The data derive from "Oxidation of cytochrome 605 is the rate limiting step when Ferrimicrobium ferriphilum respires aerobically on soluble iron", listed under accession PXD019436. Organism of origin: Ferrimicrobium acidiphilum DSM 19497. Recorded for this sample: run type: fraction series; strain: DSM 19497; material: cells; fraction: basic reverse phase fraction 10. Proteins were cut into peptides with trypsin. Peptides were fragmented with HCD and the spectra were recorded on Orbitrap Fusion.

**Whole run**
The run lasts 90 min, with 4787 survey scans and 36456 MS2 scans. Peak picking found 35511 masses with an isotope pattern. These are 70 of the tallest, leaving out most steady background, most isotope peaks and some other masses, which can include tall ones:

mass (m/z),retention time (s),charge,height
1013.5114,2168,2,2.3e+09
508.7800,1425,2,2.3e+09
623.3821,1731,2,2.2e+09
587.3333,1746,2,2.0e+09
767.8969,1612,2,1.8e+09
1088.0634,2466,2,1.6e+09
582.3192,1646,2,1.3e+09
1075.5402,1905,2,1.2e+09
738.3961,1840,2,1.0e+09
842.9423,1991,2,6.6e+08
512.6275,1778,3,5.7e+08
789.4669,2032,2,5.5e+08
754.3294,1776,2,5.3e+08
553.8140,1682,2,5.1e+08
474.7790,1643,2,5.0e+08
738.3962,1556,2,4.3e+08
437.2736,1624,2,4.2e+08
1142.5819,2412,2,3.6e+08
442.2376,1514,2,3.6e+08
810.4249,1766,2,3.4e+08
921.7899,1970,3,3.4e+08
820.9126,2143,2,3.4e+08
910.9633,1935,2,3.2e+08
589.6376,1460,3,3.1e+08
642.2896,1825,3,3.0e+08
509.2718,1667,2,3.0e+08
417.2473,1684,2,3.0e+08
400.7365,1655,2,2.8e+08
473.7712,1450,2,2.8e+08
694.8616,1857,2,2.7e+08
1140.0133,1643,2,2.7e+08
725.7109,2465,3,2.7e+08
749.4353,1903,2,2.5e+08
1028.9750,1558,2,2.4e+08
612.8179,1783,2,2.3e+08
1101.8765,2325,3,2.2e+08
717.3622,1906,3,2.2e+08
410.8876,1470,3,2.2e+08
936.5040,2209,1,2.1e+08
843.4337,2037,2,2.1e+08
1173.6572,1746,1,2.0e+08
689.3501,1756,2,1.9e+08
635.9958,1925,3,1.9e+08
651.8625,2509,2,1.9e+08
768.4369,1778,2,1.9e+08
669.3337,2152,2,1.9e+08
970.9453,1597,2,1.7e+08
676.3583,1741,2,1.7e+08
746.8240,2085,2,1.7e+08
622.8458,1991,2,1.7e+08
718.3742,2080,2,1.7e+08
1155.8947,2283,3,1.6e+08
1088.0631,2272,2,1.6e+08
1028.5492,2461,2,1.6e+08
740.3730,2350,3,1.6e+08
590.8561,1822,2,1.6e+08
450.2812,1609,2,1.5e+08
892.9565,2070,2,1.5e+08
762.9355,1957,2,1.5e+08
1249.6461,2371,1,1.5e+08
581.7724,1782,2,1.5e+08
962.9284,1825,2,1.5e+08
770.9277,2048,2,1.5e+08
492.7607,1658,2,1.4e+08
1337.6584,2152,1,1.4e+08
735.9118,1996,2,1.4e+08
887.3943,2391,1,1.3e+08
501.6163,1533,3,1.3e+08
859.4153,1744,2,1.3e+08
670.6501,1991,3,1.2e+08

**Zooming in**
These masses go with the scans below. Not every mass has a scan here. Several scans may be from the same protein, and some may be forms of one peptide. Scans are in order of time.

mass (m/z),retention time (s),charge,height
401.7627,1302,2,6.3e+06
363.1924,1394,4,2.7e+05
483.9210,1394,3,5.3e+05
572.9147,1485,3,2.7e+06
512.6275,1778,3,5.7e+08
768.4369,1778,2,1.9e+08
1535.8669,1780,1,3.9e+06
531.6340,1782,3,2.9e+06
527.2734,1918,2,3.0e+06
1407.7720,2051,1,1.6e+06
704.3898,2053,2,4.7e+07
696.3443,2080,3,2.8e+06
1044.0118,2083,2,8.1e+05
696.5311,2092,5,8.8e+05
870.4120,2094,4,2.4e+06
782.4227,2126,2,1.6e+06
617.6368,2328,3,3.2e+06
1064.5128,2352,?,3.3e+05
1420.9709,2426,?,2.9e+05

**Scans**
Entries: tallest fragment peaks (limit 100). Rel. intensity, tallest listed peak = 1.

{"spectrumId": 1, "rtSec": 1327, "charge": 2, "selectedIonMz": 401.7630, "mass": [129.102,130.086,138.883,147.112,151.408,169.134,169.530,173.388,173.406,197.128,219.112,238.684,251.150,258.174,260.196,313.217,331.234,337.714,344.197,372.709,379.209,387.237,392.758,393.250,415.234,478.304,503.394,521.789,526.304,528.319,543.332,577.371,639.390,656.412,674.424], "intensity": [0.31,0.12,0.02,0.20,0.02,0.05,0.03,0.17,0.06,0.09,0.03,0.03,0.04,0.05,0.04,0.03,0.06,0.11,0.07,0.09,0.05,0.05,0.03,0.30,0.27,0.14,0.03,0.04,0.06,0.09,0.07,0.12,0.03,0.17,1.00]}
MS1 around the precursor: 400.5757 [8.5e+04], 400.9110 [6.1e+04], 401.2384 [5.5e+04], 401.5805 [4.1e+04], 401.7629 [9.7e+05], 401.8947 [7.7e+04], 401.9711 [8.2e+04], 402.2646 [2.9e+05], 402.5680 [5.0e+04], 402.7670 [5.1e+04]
Fragment ions:
  147.112 y1
  260.196 y2
  331.234 y3
  478.304 y4
  577.371 y5
  674.424 y6
  337.714 y6++
  543.332 b5
  656.412 b6
  129.102 y1-H2O
  130.086 y1-NH3
  526.304 b5-NH3
  639.390 b6-NH3
  392.758 prec-H2O++
  393.250 prec-NH3++
  169.134 PV-CO internal
  197.128 PV internal
  219.112 FA internal
  344.197 PVF internal
  415.234 PVFA internal
  528.319 PVFAL internal
First choice: KPVFALK [99%]

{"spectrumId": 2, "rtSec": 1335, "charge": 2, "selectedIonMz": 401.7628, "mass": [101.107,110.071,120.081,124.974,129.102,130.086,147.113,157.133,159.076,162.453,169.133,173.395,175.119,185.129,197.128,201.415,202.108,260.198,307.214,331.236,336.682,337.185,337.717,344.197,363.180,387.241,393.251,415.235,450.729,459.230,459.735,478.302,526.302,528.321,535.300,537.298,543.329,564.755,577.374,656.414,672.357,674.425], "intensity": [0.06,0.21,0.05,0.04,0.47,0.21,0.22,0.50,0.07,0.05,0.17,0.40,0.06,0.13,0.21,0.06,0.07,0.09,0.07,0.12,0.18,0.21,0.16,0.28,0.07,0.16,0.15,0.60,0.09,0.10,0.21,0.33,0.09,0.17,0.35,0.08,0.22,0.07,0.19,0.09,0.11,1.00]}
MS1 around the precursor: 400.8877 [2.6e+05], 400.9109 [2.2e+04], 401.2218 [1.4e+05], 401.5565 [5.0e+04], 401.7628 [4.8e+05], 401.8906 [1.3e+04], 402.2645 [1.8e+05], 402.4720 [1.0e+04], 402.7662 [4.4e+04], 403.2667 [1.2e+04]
Same precursor as scan 1 and at about the same time. Recurring here: scan 1's b6, y1, y2, y3, y4, y5, y6 and y6++.
Fragment ions:
  147.113 y1
  260.198 y2
  331.236 y3
  478.302 y4
  577.374 y5
  674.425 y6
  337.717 y6++
  543.329 b5
  656.414 b6
  129.102 y1-H2O
  130.086 y1-NH3
  307.214 b3-H2O
  526.302 b5-NH3
  101.107 a1
  393.251 prec-NH3++
  344.197 PVF internal
  415.235 PVFA internal
  528.321 PVFAL internal
  120.081 imm(F)
First choice: KPVFALK [99%]

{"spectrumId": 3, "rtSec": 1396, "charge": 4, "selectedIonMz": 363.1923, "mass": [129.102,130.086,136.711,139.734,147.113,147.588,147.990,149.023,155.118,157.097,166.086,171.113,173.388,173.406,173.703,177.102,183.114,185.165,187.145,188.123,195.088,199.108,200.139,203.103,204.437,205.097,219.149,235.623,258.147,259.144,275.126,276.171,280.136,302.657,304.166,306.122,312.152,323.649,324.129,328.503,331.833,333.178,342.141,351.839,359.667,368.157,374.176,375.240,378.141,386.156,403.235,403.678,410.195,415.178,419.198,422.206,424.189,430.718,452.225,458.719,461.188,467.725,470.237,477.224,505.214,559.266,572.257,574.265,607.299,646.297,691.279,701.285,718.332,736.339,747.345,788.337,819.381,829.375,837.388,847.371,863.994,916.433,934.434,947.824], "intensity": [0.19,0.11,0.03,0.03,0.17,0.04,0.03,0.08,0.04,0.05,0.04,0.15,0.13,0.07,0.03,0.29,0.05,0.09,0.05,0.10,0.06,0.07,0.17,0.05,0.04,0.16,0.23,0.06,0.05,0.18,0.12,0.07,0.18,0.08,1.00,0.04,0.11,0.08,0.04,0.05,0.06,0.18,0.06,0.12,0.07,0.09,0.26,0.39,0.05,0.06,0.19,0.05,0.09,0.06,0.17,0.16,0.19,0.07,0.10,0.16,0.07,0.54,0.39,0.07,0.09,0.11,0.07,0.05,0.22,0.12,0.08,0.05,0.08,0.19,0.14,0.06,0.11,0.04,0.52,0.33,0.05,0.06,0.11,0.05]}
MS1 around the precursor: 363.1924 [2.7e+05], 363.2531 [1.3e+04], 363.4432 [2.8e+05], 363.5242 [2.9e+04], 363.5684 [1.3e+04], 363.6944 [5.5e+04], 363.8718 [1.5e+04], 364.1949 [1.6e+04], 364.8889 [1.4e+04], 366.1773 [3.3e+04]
Fragment ions:
  147.113 y1
  333.178 y3
  470.237 y4
  235.623 y4++
  607.299 y5
  203.103 y5+++
  736.339 y6
  837.388 y7
  419.198 y7++
  934.434 y8
  467.725 y8++
  312.152 y8+++
  157.097 b2
  304.166 b3
  403.235 b4
  130.086 y1-NH3
  258.147 y2-H2O
  452.225 y4-H2O
  718.332 y6-H2O
  359.667 y6-H2O++
  819.381 y7-H2O
  410.195 y7-H2O++
  916.433 y8-H2O
  458.719 y8-H2O++
  129.102 a2
  276.171 a3
  375.240 a4
  171.113 PT-CO internal
  177.102 GF-CO internal
  195.088 HG internal
  199.108 PT internal
  205.097 GF internal
  275.126 HH internal
  306.122 HGE-H2O internal
  324.129 HGE internal
  368.157 TEH internal
  461.188 EHHG internal
  505.214 TEHH internal
First choice: VGFVLPTEHHGEK [99%]

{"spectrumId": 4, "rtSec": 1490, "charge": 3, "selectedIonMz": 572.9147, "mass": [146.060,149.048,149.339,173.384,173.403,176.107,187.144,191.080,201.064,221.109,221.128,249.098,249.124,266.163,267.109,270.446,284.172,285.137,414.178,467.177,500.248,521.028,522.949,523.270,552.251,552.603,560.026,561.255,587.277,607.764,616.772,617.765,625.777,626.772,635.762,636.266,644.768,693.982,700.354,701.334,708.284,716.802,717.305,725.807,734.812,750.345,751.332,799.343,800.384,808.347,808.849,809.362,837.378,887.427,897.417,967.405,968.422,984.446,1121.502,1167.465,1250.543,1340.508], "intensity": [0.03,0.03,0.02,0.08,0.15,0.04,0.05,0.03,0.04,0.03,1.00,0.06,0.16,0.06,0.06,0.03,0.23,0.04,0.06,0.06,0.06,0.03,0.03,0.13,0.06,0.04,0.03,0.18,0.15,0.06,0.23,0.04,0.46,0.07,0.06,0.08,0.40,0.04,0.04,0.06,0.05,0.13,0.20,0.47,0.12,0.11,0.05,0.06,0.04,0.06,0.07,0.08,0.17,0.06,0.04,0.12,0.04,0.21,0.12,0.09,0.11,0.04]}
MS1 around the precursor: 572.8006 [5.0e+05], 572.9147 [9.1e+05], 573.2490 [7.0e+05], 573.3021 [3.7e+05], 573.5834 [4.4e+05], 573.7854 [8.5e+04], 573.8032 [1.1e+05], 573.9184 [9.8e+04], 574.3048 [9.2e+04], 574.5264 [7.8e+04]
Fragment ions:
  284.172 y2
  500.248 y4
  587.277 y5
  750.345 y6
  837.378 y7
  984.446 y8
  1121.502 y9
  561.255 y9++
  1250.543 y10
  625.777 y10++
  734.812 y11++
  808.347 y12++
  249.124 b2
  967.405 b7
  266.163 y2-H2O
  285.137 y5-H2O++
  552.251 y9-H2O++
  616.772 y10-H2O++
  725.807 y11-H2O++
  799.343 y12-H2O++
  708.284 b11-H2O++
  221.128 a2
  249.098 EH-H2O internal
  267.109 EH internal
  414.178 EHF internal
  467.177 YSTD internal
  808.849 y12++ isotope
First choice: TFW(+31.99)EHFSYSTDHK [90%]

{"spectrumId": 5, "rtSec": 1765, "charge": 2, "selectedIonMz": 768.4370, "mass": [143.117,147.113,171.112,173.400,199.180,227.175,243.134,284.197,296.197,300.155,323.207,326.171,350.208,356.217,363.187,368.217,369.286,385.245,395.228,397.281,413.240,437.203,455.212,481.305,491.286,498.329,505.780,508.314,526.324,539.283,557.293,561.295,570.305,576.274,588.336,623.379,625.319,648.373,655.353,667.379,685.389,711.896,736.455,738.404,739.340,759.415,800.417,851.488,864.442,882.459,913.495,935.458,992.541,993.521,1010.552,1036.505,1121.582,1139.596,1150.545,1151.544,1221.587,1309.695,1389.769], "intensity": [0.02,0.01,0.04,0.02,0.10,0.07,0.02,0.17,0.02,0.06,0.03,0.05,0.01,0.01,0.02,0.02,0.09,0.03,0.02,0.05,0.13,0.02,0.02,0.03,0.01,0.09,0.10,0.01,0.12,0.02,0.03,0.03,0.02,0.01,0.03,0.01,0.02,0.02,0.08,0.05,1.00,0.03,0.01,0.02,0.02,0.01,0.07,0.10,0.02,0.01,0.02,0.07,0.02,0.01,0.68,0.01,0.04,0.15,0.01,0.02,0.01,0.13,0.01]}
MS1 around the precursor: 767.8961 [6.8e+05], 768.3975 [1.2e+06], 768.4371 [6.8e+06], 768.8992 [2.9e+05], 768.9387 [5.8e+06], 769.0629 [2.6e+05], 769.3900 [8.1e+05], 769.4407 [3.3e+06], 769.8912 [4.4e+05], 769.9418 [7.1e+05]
Fragment ions:
  147.113 y1
  363.187 y3
  491.286 y4
  588.336 y5
  685.389 y6
  800.417 y7
  913.495 y8
  1010.552 y9
  505.780 y9++
  1139.596 y10
  570.305 y10++
  1309.695 y12
  655.353 y12++
  711.896 y13++
  227.175 b2
  284.197 b3
  397.281 b4
  526.324 b5
  623.379 b6
  736.455 b7
  851.488 b8
  1389.769 b13
  667.379 y6-H2O
  992.541 y9-H2O
  993.521 y9-NH3
  1121.582 y10-H2O
  561.295 y10-H2O++
  508.314 b5-H2O
  199.180 a2
  369.286 a4
  498.329 a5
  143.117 LG-CO internal
  171.112 LG internal
  243.134 LE internal
  300.155 GLE internal
  323.207 PPK internal
  326.171 PID internal
  413.240 LGLE internal
  455.212 EPID internal
  539.283 PPKSE internal
  648.373 PIDPPK internal
First choice: LLGLEPIDPPKSEK [99%]

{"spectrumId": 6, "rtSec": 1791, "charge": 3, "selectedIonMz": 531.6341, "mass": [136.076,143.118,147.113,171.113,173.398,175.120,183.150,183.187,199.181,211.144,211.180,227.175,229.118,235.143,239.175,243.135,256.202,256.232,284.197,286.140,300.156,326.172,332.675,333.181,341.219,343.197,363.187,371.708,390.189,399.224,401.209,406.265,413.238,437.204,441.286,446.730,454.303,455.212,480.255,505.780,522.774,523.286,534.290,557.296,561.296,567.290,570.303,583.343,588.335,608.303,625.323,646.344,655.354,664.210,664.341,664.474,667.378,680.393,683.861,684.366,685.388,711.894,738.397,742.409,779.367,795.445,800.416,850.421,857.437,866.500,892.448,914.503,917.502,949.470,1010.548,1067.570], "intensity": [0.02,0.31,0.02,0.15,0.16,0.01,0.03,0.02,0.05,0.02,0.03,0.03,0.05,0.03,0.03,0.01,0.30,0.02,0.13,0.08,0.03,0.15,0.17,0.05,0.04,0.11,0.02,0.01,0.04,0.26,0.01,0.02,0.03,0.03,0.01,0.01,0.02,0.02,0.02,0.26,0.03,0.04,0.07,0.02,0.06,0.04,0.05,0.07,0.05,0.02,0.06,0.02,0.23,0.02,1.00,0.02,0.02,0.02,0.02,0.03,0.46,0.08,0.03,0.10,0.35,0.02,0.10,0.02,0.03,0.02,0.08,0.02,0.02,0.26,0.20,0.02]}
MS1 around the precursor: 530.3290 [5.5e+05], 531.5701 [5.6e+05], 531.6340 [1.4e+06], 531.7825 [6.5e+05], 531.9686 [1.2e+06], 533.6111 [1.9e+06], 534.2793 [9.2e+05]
Relative to scan 5, the neutral mass is about 57.02 Da heavier. Recurring here: scan 5's y5, y6, y7, y9, y9++, y10++, y12++ and y13++. Moved by the same mass: scan 5's b2 to 284.197, b3 to 341.219, b4 to 454.303, b5 to 583.343, b6 to 680.393.
Fragment ions:
  147.113 y1
  363.187 y3
  588.335 y5
  685.388 y6
  343.197 y6++
  800.416 y7
  1010.548 y9
  505.780 y9++
  570.303 y10++
  655.354 y12++
  711.894 y13++
  171.113 b1
  284.197 b2
  341.219 b3
  454.303 b4
  583.343 b5
  680.393 b6
  667.378 y6-H2O
  561.296 y10-H2O++
  646.344 y12-H2O++
  143.118 a1
  256.202 a2
  183.150 PI-CO internal
  211.144 PI internal
  229.118 ID internal
  243.135 LE internal
  300.156 GLE internal
  326.172 PID internal
  413.238 LGLE internal
  455.212 EPID internal
First choice: (+57.02)-LLGLEPIDPPKSEK [85%]

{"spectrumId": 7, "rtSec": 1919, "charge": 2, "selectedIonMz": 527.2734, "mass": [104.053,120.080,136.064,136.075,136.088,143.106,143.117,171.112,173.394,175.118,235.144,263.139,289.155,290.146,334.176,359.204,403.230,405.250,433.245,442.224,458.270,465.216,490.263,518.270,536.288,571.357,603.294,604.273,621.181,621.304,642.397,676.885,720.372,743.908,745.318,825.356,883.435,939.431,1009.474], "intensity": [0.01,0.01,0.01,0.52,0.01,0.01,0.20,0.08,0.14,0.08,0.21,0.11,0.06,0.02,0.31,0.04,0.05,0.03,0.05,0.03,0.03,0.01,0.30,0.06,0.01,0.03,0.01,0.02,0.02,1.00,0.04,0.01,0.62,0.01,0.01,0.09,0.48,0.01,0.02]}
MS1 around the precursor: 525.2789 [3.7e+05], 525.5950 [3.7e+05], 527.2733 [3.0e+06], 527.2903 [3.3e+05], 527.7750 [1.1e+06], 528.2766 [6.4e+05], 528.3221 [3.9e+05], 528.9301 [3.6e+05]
Fragment ions:
  175.118 y1
  290.146 y2
  403.230 y3
  490.263 y4
  621.304 y5
  720.372 y6
  883.435 y7
  442.224 y7++
  171.112 b2
  334.176 b3
  433.245 b4
  603.294 y5-H2O
  604.273 y5-NH3
  143.117 a2
  405.250 a4
  518.270 prec-H2O++
  235.144 YV-CO internal
  263.139 YV internal
  104.053 imm(M)
  136.075 imm(Y)
First choice: GLYVMSLDR [99%]

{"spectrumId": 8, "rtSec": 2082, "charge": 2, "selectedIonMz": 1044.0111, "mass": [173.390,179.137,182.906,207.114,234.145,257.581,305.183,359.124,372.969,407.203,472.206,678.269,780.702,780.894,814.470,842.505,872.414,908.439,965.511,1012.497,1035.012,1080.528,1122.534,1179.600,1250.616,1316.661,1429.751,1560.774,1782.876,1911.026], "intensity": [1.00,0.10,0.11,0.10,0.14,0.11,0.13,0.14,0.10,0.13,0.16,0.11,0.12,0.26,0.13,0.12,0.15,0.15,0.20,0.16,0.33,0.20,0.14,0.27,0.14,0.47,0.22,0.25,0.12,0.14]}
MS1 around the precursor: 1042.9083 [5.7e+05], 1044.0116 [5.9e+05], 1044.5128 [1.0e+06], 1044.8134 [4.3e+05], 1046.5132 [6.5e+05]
Fragment ions:
  234.145 y2
  305.183 y3
  965.511 y11
  1080.528 y12
  1179.600 y13
  1316.661 y14
  1429.751 y15
  359.124 b3
  472.206 b4
  908.439 b7
  1122.534 b9
  1782.876 b17
  1035.012 prec-H2O++
First choice: ENDLWLHVDGAYGGAALASK [90%]

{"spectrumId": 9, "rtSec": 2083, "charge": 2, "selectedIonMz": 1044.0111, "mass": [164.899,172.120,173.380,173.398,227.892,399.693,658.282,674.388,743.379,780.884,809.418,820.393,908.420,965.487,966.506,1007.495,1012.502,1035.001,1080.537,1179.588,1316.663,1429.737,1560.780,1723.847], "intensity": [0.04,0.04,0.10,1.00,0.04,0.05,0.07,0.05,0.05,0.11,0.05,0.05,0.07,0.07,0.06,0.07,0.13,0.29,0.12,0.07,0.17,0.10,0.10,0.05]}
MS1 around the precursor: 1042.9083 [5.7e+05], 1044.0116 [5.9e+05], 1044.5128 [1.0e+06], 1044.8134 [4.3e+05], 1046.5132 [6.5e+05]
The same precursor as scan 8 and at about the same time. Recurring here: scan 8's b7, y12, y13, y14 and y15.
Fragment ions:
  674.388 y8
  965.487 y11
  1080.537 y12
  1179.588 y13
  1316.663 y14
  1429.737 y15
  658.282 b5
  908.420 b7
  1007.495 b8
  1035.001 prec-H2O++
First choice: ENDLWLHVDGAYGGAALASK [90%]

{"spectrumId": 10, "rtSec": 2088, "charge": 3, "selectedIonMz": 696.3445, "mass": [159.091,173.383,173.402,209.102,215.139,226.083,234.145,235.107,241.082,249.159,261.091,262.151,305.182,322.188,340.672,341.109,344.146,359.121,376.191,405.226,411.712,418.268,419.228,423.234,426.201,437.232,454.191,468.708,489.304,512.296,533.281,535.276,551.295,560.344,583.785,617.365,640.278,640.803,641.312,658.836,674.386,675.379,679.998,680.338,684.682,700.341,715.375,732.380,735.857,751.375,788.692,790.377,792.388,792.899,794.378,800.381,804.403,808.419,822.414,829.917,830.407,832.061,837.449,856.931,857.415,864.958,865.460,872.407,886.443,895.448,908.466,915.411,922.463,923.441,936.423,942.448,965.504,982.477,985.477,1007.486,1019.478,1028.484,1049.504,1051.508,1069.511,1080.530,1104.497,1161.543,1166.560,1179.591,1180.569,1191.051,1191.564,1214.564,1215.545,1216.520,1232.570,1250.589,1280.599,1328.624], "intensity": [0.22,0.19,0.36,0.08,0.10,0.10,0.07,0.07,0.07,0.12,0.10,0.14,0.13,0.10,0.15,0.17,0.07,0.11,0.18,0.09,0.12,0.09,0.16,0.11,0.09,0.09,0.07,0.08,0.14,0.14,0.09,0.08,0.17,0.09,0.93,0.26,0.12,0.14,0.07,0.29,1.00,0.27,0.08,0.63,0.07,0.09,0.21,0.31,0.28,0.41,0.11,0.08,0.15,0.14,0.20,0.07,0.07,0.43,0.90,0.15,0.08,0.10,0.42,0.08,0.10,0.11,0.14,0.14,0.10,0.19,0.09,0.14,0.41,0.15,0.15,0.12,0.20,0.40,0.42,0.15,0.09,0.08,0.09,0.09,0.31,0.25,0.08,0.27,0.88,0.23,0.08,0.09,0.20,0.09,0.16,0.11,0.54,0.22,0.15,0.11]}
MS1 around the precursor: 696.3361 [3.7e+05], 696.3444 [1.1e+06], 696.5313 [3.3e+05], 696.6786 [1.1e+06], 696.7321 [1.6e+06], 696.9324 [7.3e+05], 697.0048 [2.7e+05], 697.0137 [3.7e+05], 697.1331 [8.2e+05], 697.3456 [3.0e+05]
Same neutral mass as scan 8, in a different charge state and at about the same time. Recurring here: scan 8's b3, y2, y3, y11, y12 and y13.
Fragment ions:
  234.145 y2
  305.182 y3
  418.268 y4
  489.304 y5
  560.344 y6
  617.365 y7
  674.386 y8
  837.449 y9
  419.228 y9++
  965.504 y11
  1080.530 y12
  1179.591 y13
  658.836 y14++
  715.375 y15++
  808.419 y16++
  864.958 y17++
  922.463 y18++
  359.121 b3
  1007.486 b8
  1250.589 b11
  226.083 b2-H2O
  341.109 b3-H2O
  454.191 b4-H2O
  640.278 b5-H2O
  1104.497 b9-H2O
  1161.543 b10-H2O
  1232.570 b11-H2O
  437.232 WLH internal
  159.091 imm(W)
  865.460 y17++ isotope
First choice: ENDLWLHVDGAYGGAALASK [99%]

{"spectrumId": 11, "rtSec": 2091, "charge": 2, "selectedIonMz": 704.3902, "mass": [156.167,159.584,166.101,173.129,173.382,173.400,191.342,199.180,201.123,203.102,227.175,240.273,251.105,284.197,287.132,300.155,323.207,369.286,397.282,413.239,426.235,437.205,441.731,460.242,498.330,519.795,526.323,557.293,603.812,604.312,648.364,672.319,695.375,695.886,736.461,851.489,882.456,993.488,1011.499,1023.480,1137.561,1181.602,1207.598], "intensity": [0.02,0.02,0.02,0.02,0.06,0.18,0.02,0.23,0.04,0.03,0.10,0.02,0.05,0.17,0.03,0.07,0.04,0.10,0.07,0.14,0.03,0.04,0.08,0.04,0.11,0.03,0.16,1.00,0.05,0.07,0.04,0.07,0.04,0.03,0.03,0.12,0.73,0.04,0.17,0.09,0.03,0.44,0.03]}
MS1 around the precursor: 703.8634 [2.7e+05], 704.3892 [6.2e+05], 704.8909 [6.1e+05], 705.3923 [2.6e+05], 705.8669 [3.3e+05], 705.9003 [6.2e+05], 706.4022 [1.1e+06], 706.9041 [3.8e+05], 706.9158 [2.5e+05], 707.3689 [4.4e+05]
Compared with scan 5, the neutral mass is about 128.09 Da lighter. Recurring here: that scan's b2, b3, b4, b5, b7 and b8. Shifted by that mass, divided by the ion's charge: scan 5's y5 to 460.242 (y4 here), y6 to 557.293 (y5 here), y7 to 672.319 (y6 here), y9 to 882.456 (y8 here), y9++ to 441.731 (y8++ here).
Fragment ions:
  460.242 y4
  557.293 y5
  672.319 y6
  882.456 y8
  441.731 y8++
  1011.499 y9
  1181.602 y11
  227.175 b2
  284.197 b3
  397.282 b4
  526.323 b5
  736.461 b7
  851.489 b8
  993.488 y9-H2O
  199.180 a2
  369.286 a4
  498.330 a5
  300.155 GLE internal
  323.207 PPK internal
  413.239 LGLE internal
First choice: LLGLEPIDPPKSE [99%]

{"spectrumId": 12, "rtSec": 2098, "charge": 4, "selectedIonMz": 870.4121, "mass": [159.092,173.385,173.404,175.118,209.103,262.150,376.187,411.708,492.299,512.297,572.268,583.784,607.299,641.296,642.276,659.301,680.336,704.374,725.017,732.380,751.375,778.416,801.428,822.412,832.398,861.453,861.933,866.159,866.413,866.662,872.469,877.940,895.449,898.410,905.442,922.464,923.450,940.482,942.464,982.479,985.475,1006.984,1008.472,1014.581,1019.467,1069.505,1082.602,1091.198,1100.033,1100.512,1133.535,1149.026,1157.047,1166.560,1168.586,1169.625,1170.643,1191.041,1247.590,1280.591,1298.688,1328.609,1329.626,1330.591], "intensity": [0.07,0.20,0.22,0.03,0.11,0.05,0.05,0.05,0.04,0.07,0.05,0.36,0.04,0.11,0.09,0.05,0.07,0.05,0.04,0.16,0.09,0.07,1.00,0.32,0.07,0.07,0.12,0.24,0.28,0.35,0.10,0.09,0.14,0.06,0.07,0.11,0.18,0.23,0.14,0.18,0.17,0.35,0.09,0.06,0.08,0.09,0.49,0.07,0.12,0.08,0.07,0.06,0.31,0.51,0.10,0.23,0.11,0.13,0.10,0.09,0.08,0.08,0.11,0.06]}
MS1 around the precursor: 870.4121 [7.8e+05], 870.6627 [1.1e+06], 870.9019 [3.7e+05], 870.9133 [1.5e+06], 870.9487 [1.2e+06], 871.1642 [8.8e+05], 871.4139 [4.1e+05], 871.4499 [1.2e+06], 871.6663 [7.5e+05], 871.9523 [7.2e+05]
Fragment ions:
  175.118 y1
  262.150 y2
  512.297 y4
  732.380 y6
  895.449 y7
  982.479 y8
  1069.505 y9
  1166.560 y10
  583.784 y10++
  1280.591 y11
  898.410 y15++
  1019.467 y17++
  1133.535 y19++
  1191.041 y20++
  1247.590 y21++
  209.103 b2
  680.336 b6
  751.375 b7
  376.187 b7++
  822.412 b8
  411.708 b8++
  985.475 b9
  607.299 b11++
  1328.609 b12
  877.940 b16++
  942.464 b17++
  1006.984 b18++
  1100.033 b19++
  1157.047 b20++
  866.159 prec-NH3++++
  159.092 imm(W)
  866.413 prec-NH3++++ isotope
  866.662 prec-NH3++++ 2nd isotope
First choice: HALTQEAAYLDDINKAEEWNPSSYGYHLSR [99%]
Probably mixed in: LNTNESPLAPPDGFLR [z=2] - b5 572.268, b6 659.301, y6 704.374, y7 801.428, y8 872.469, y10 1082.602, y11 1169.625

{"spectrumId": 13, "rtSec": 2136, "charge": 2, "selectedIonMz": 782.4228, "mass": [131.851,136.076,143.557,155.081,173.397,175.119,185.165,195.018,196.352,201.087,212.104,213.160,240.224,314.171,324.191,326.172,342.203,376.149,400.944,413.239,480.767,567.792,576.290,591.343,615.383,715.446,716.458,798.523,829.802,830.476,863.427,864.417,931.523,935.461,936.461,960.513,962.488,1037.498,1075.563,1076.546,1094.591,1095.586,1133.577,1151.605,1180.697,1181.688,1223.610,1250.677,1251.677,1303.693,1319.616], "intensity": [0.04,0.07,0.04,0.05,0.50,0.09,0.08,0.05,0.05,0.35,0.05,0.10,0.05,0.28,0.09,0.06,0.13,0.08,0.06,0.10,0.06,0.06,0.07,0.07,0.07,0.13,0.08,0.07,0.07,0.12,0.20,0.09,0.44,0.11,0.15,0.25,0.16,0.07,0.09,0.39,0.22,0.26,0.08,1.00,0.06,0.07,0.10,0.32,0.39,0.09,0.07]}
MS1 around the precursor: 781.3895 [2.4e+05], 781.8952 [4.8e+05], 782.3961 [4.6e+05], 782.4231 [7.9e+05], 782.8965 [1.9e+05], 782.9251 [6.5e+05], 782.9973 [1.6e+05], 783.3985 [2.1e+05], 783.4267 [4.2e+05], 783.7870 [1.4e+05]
Fragment ions:
  175.119 y1
  715.446 y6
  830.476 y7
  931.523 y8
  1094.591 y9
  1151.605 y10
  1250.677 y11
  201.087 b2
  314.171 b3
  413.239 b4
  567.792 y10-NH3++
  185.165 IV-CO internal
  213.160 IV internal
  324.191 EIV-H2O internal
  342.203 EIV internal
  136.076 imm(Y)
  1095.586 y9 isotope
  1251.677 y11 isotope
First choice: AEIVGYTN(+0.98)NLSLIR [98%]

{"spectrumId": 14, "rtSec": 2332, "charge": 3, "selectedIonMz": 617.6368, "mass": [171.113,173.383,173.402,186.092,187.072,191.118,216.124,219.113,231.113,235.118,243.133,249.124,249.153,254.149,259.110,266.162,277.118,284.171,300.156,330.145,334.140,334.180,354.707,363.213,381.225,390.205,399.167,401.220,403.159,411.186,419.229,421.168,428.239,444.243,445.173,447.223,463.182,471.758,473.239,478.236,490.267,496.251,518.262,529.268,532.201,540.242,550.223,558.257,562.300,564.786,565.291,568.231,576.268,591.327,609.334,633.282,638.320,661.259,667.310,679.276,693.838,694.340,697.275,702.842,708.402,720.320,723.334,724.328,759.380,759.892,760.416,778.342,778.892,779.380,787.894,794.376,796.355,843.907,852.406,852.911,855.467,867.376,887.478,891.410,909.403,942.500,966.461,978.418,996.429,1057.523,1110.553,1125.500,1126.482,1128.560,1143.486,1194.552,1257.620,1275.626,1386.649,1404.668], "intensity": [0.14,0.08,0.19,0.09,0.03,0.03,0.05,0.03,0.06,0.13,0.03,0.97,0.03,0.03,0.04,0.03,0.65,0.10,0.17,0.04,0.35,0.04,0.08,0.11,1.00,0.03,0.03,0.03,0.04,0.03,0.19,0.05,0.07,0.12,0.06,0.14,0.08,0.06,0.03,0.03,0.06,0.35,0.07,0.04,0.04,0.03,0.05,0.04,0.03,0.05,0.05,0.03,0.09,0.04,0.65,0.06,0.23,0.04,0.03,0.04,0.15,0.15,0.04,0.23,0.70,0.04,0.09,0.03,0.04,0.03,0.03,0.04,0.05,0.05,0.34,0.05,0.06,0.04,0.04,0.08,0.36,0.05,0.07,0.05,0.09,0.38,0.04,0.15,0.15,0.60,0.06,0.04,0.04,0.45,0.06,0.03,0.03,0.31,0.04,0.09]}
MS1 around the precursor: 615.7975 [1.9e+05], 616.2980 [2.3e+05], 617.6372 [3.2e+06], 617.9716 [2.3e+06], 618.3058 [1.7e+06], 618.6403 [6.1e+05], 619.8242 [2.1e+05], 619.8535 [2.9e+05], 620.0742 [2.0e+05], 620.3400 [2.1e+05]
Fragment ions:
  284.171 y2
  381.225 y3
  191.118 y3++
  496.251 y4
  609.334 y5
  708.402 y6
  354.707 y6++
  855.467 y7
  428.239 y7++
  942.500 y8
  471.758 y8++
  1057.523 y9
  529.268 y9++
  1128.560 y10
  564.786 y10++
  1275.626 y11
  638.320 y11++
  1404.668 y12
  702.842 y12++
  759.380 y13++
  787.894 y14++
  852.406 y15++
  277.118 b2
  334.140 b3
  447.223 b4
  576.268 b5
  723.334 b6
  794.376 b7
  909.403 b8
  996.429 b9
  1143.486 b10
  852.911 b15++
  266.162 y2-H2O
  363.213 y3-H2O
  478.236 y4-H2O
  591.327 y5-H2O
  419.229 y7-H2O++
  1110.553 y10-H2O
  1257.620 y11-H2O
  1386.649 y12-H2O
  693.838 y12-H2O++
  694.340 y12-NH3++
  778.892 y14-H2O++
  779.380 y14-NH3++
  259.110 b2-H2O
  558.257 b5-H2O
  978.418 b9-H2O
  1125.500 b10-H2O
  249.124 a2
  171.113 GI internal
  187.072 EG internal
  219.113 FA internal
  235.118 PH internal
  243.133 IE internal
  300.156 EGI internal
  421.168 FADS internal
  463.182 EFAD internal
  565.291 y10++ isotope
First choice: FEGIEFADSFVIDPHK [99%]

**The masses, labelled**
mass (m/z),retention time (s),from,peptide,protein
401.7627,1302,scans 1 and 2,KPVFALK,ctaD2
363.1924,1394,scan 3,VGFVLPTEHHGEK,ddc
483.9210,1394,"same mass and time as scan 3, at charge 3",VGFVLPTEHHGEK,ddc
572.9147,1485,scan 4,TFW(+31.99)EHFSYSTDHK,ctaD2
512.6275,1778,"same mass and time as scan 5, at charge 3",LLGLEPIDPPKSEK,ctaD2
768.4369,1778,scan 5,LLGLEPIDPPKSEK,ctaD2
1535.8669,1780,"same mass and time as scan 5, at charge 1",LLGLEPIDPPKSEK,ctaD2
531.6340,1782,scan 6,(+57.02)-LLGLEPIDPPKSEK,ctaD2
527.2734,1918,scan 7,GLYVMSLDR,ctaD2
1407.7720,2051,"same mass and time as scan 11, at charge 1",LLGLEPIDPPKSE,ctaD2
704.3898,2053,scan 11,LLGLEPIDPPKSE,ctaD2
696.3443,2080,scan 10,ENDLWLHVDGAYGGAALASK,ddc
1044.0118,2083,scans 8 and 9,ENDLWLHVDGAYGGAALASK,ddc
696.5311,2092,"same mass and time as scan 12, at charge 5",HALTQEAAYLDDINKAEEWNPSSYGYHLSR,ddc
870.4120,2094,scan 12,HALTQEAAYLDDINKAEEWNPSSYGYHLSR,ddc
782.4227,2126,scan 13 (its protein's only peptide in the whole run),AEIVGYTN(+0.98)NLSLIR,Uncharacterized protein (A0A0D8FUV0) (rests on one peptide)
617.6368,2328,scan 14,FEGIEFADSFVIDPHK,ddc
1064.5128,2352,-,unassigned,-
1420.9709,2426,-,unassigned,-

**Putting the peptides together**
- Scans 1, 2, 4, 5, 6, 7 and 11: 5 peptides of Cytochrome c oxidase subunit 1 (ctaD2, A0A0D8FS82). These scans cover residues 96-109, 111-123, 310-318 and 369-375 of its 649 residues.
- Scans 3, 8, 9, 10, 12 and 14: 4 peptides of L-2,4-diaminobutyrate decarboxylase (ddc, A0A0D8FQK6). These scans cover residues 249-268, 273-288, 309-338 and 416-428 of its 458 residues.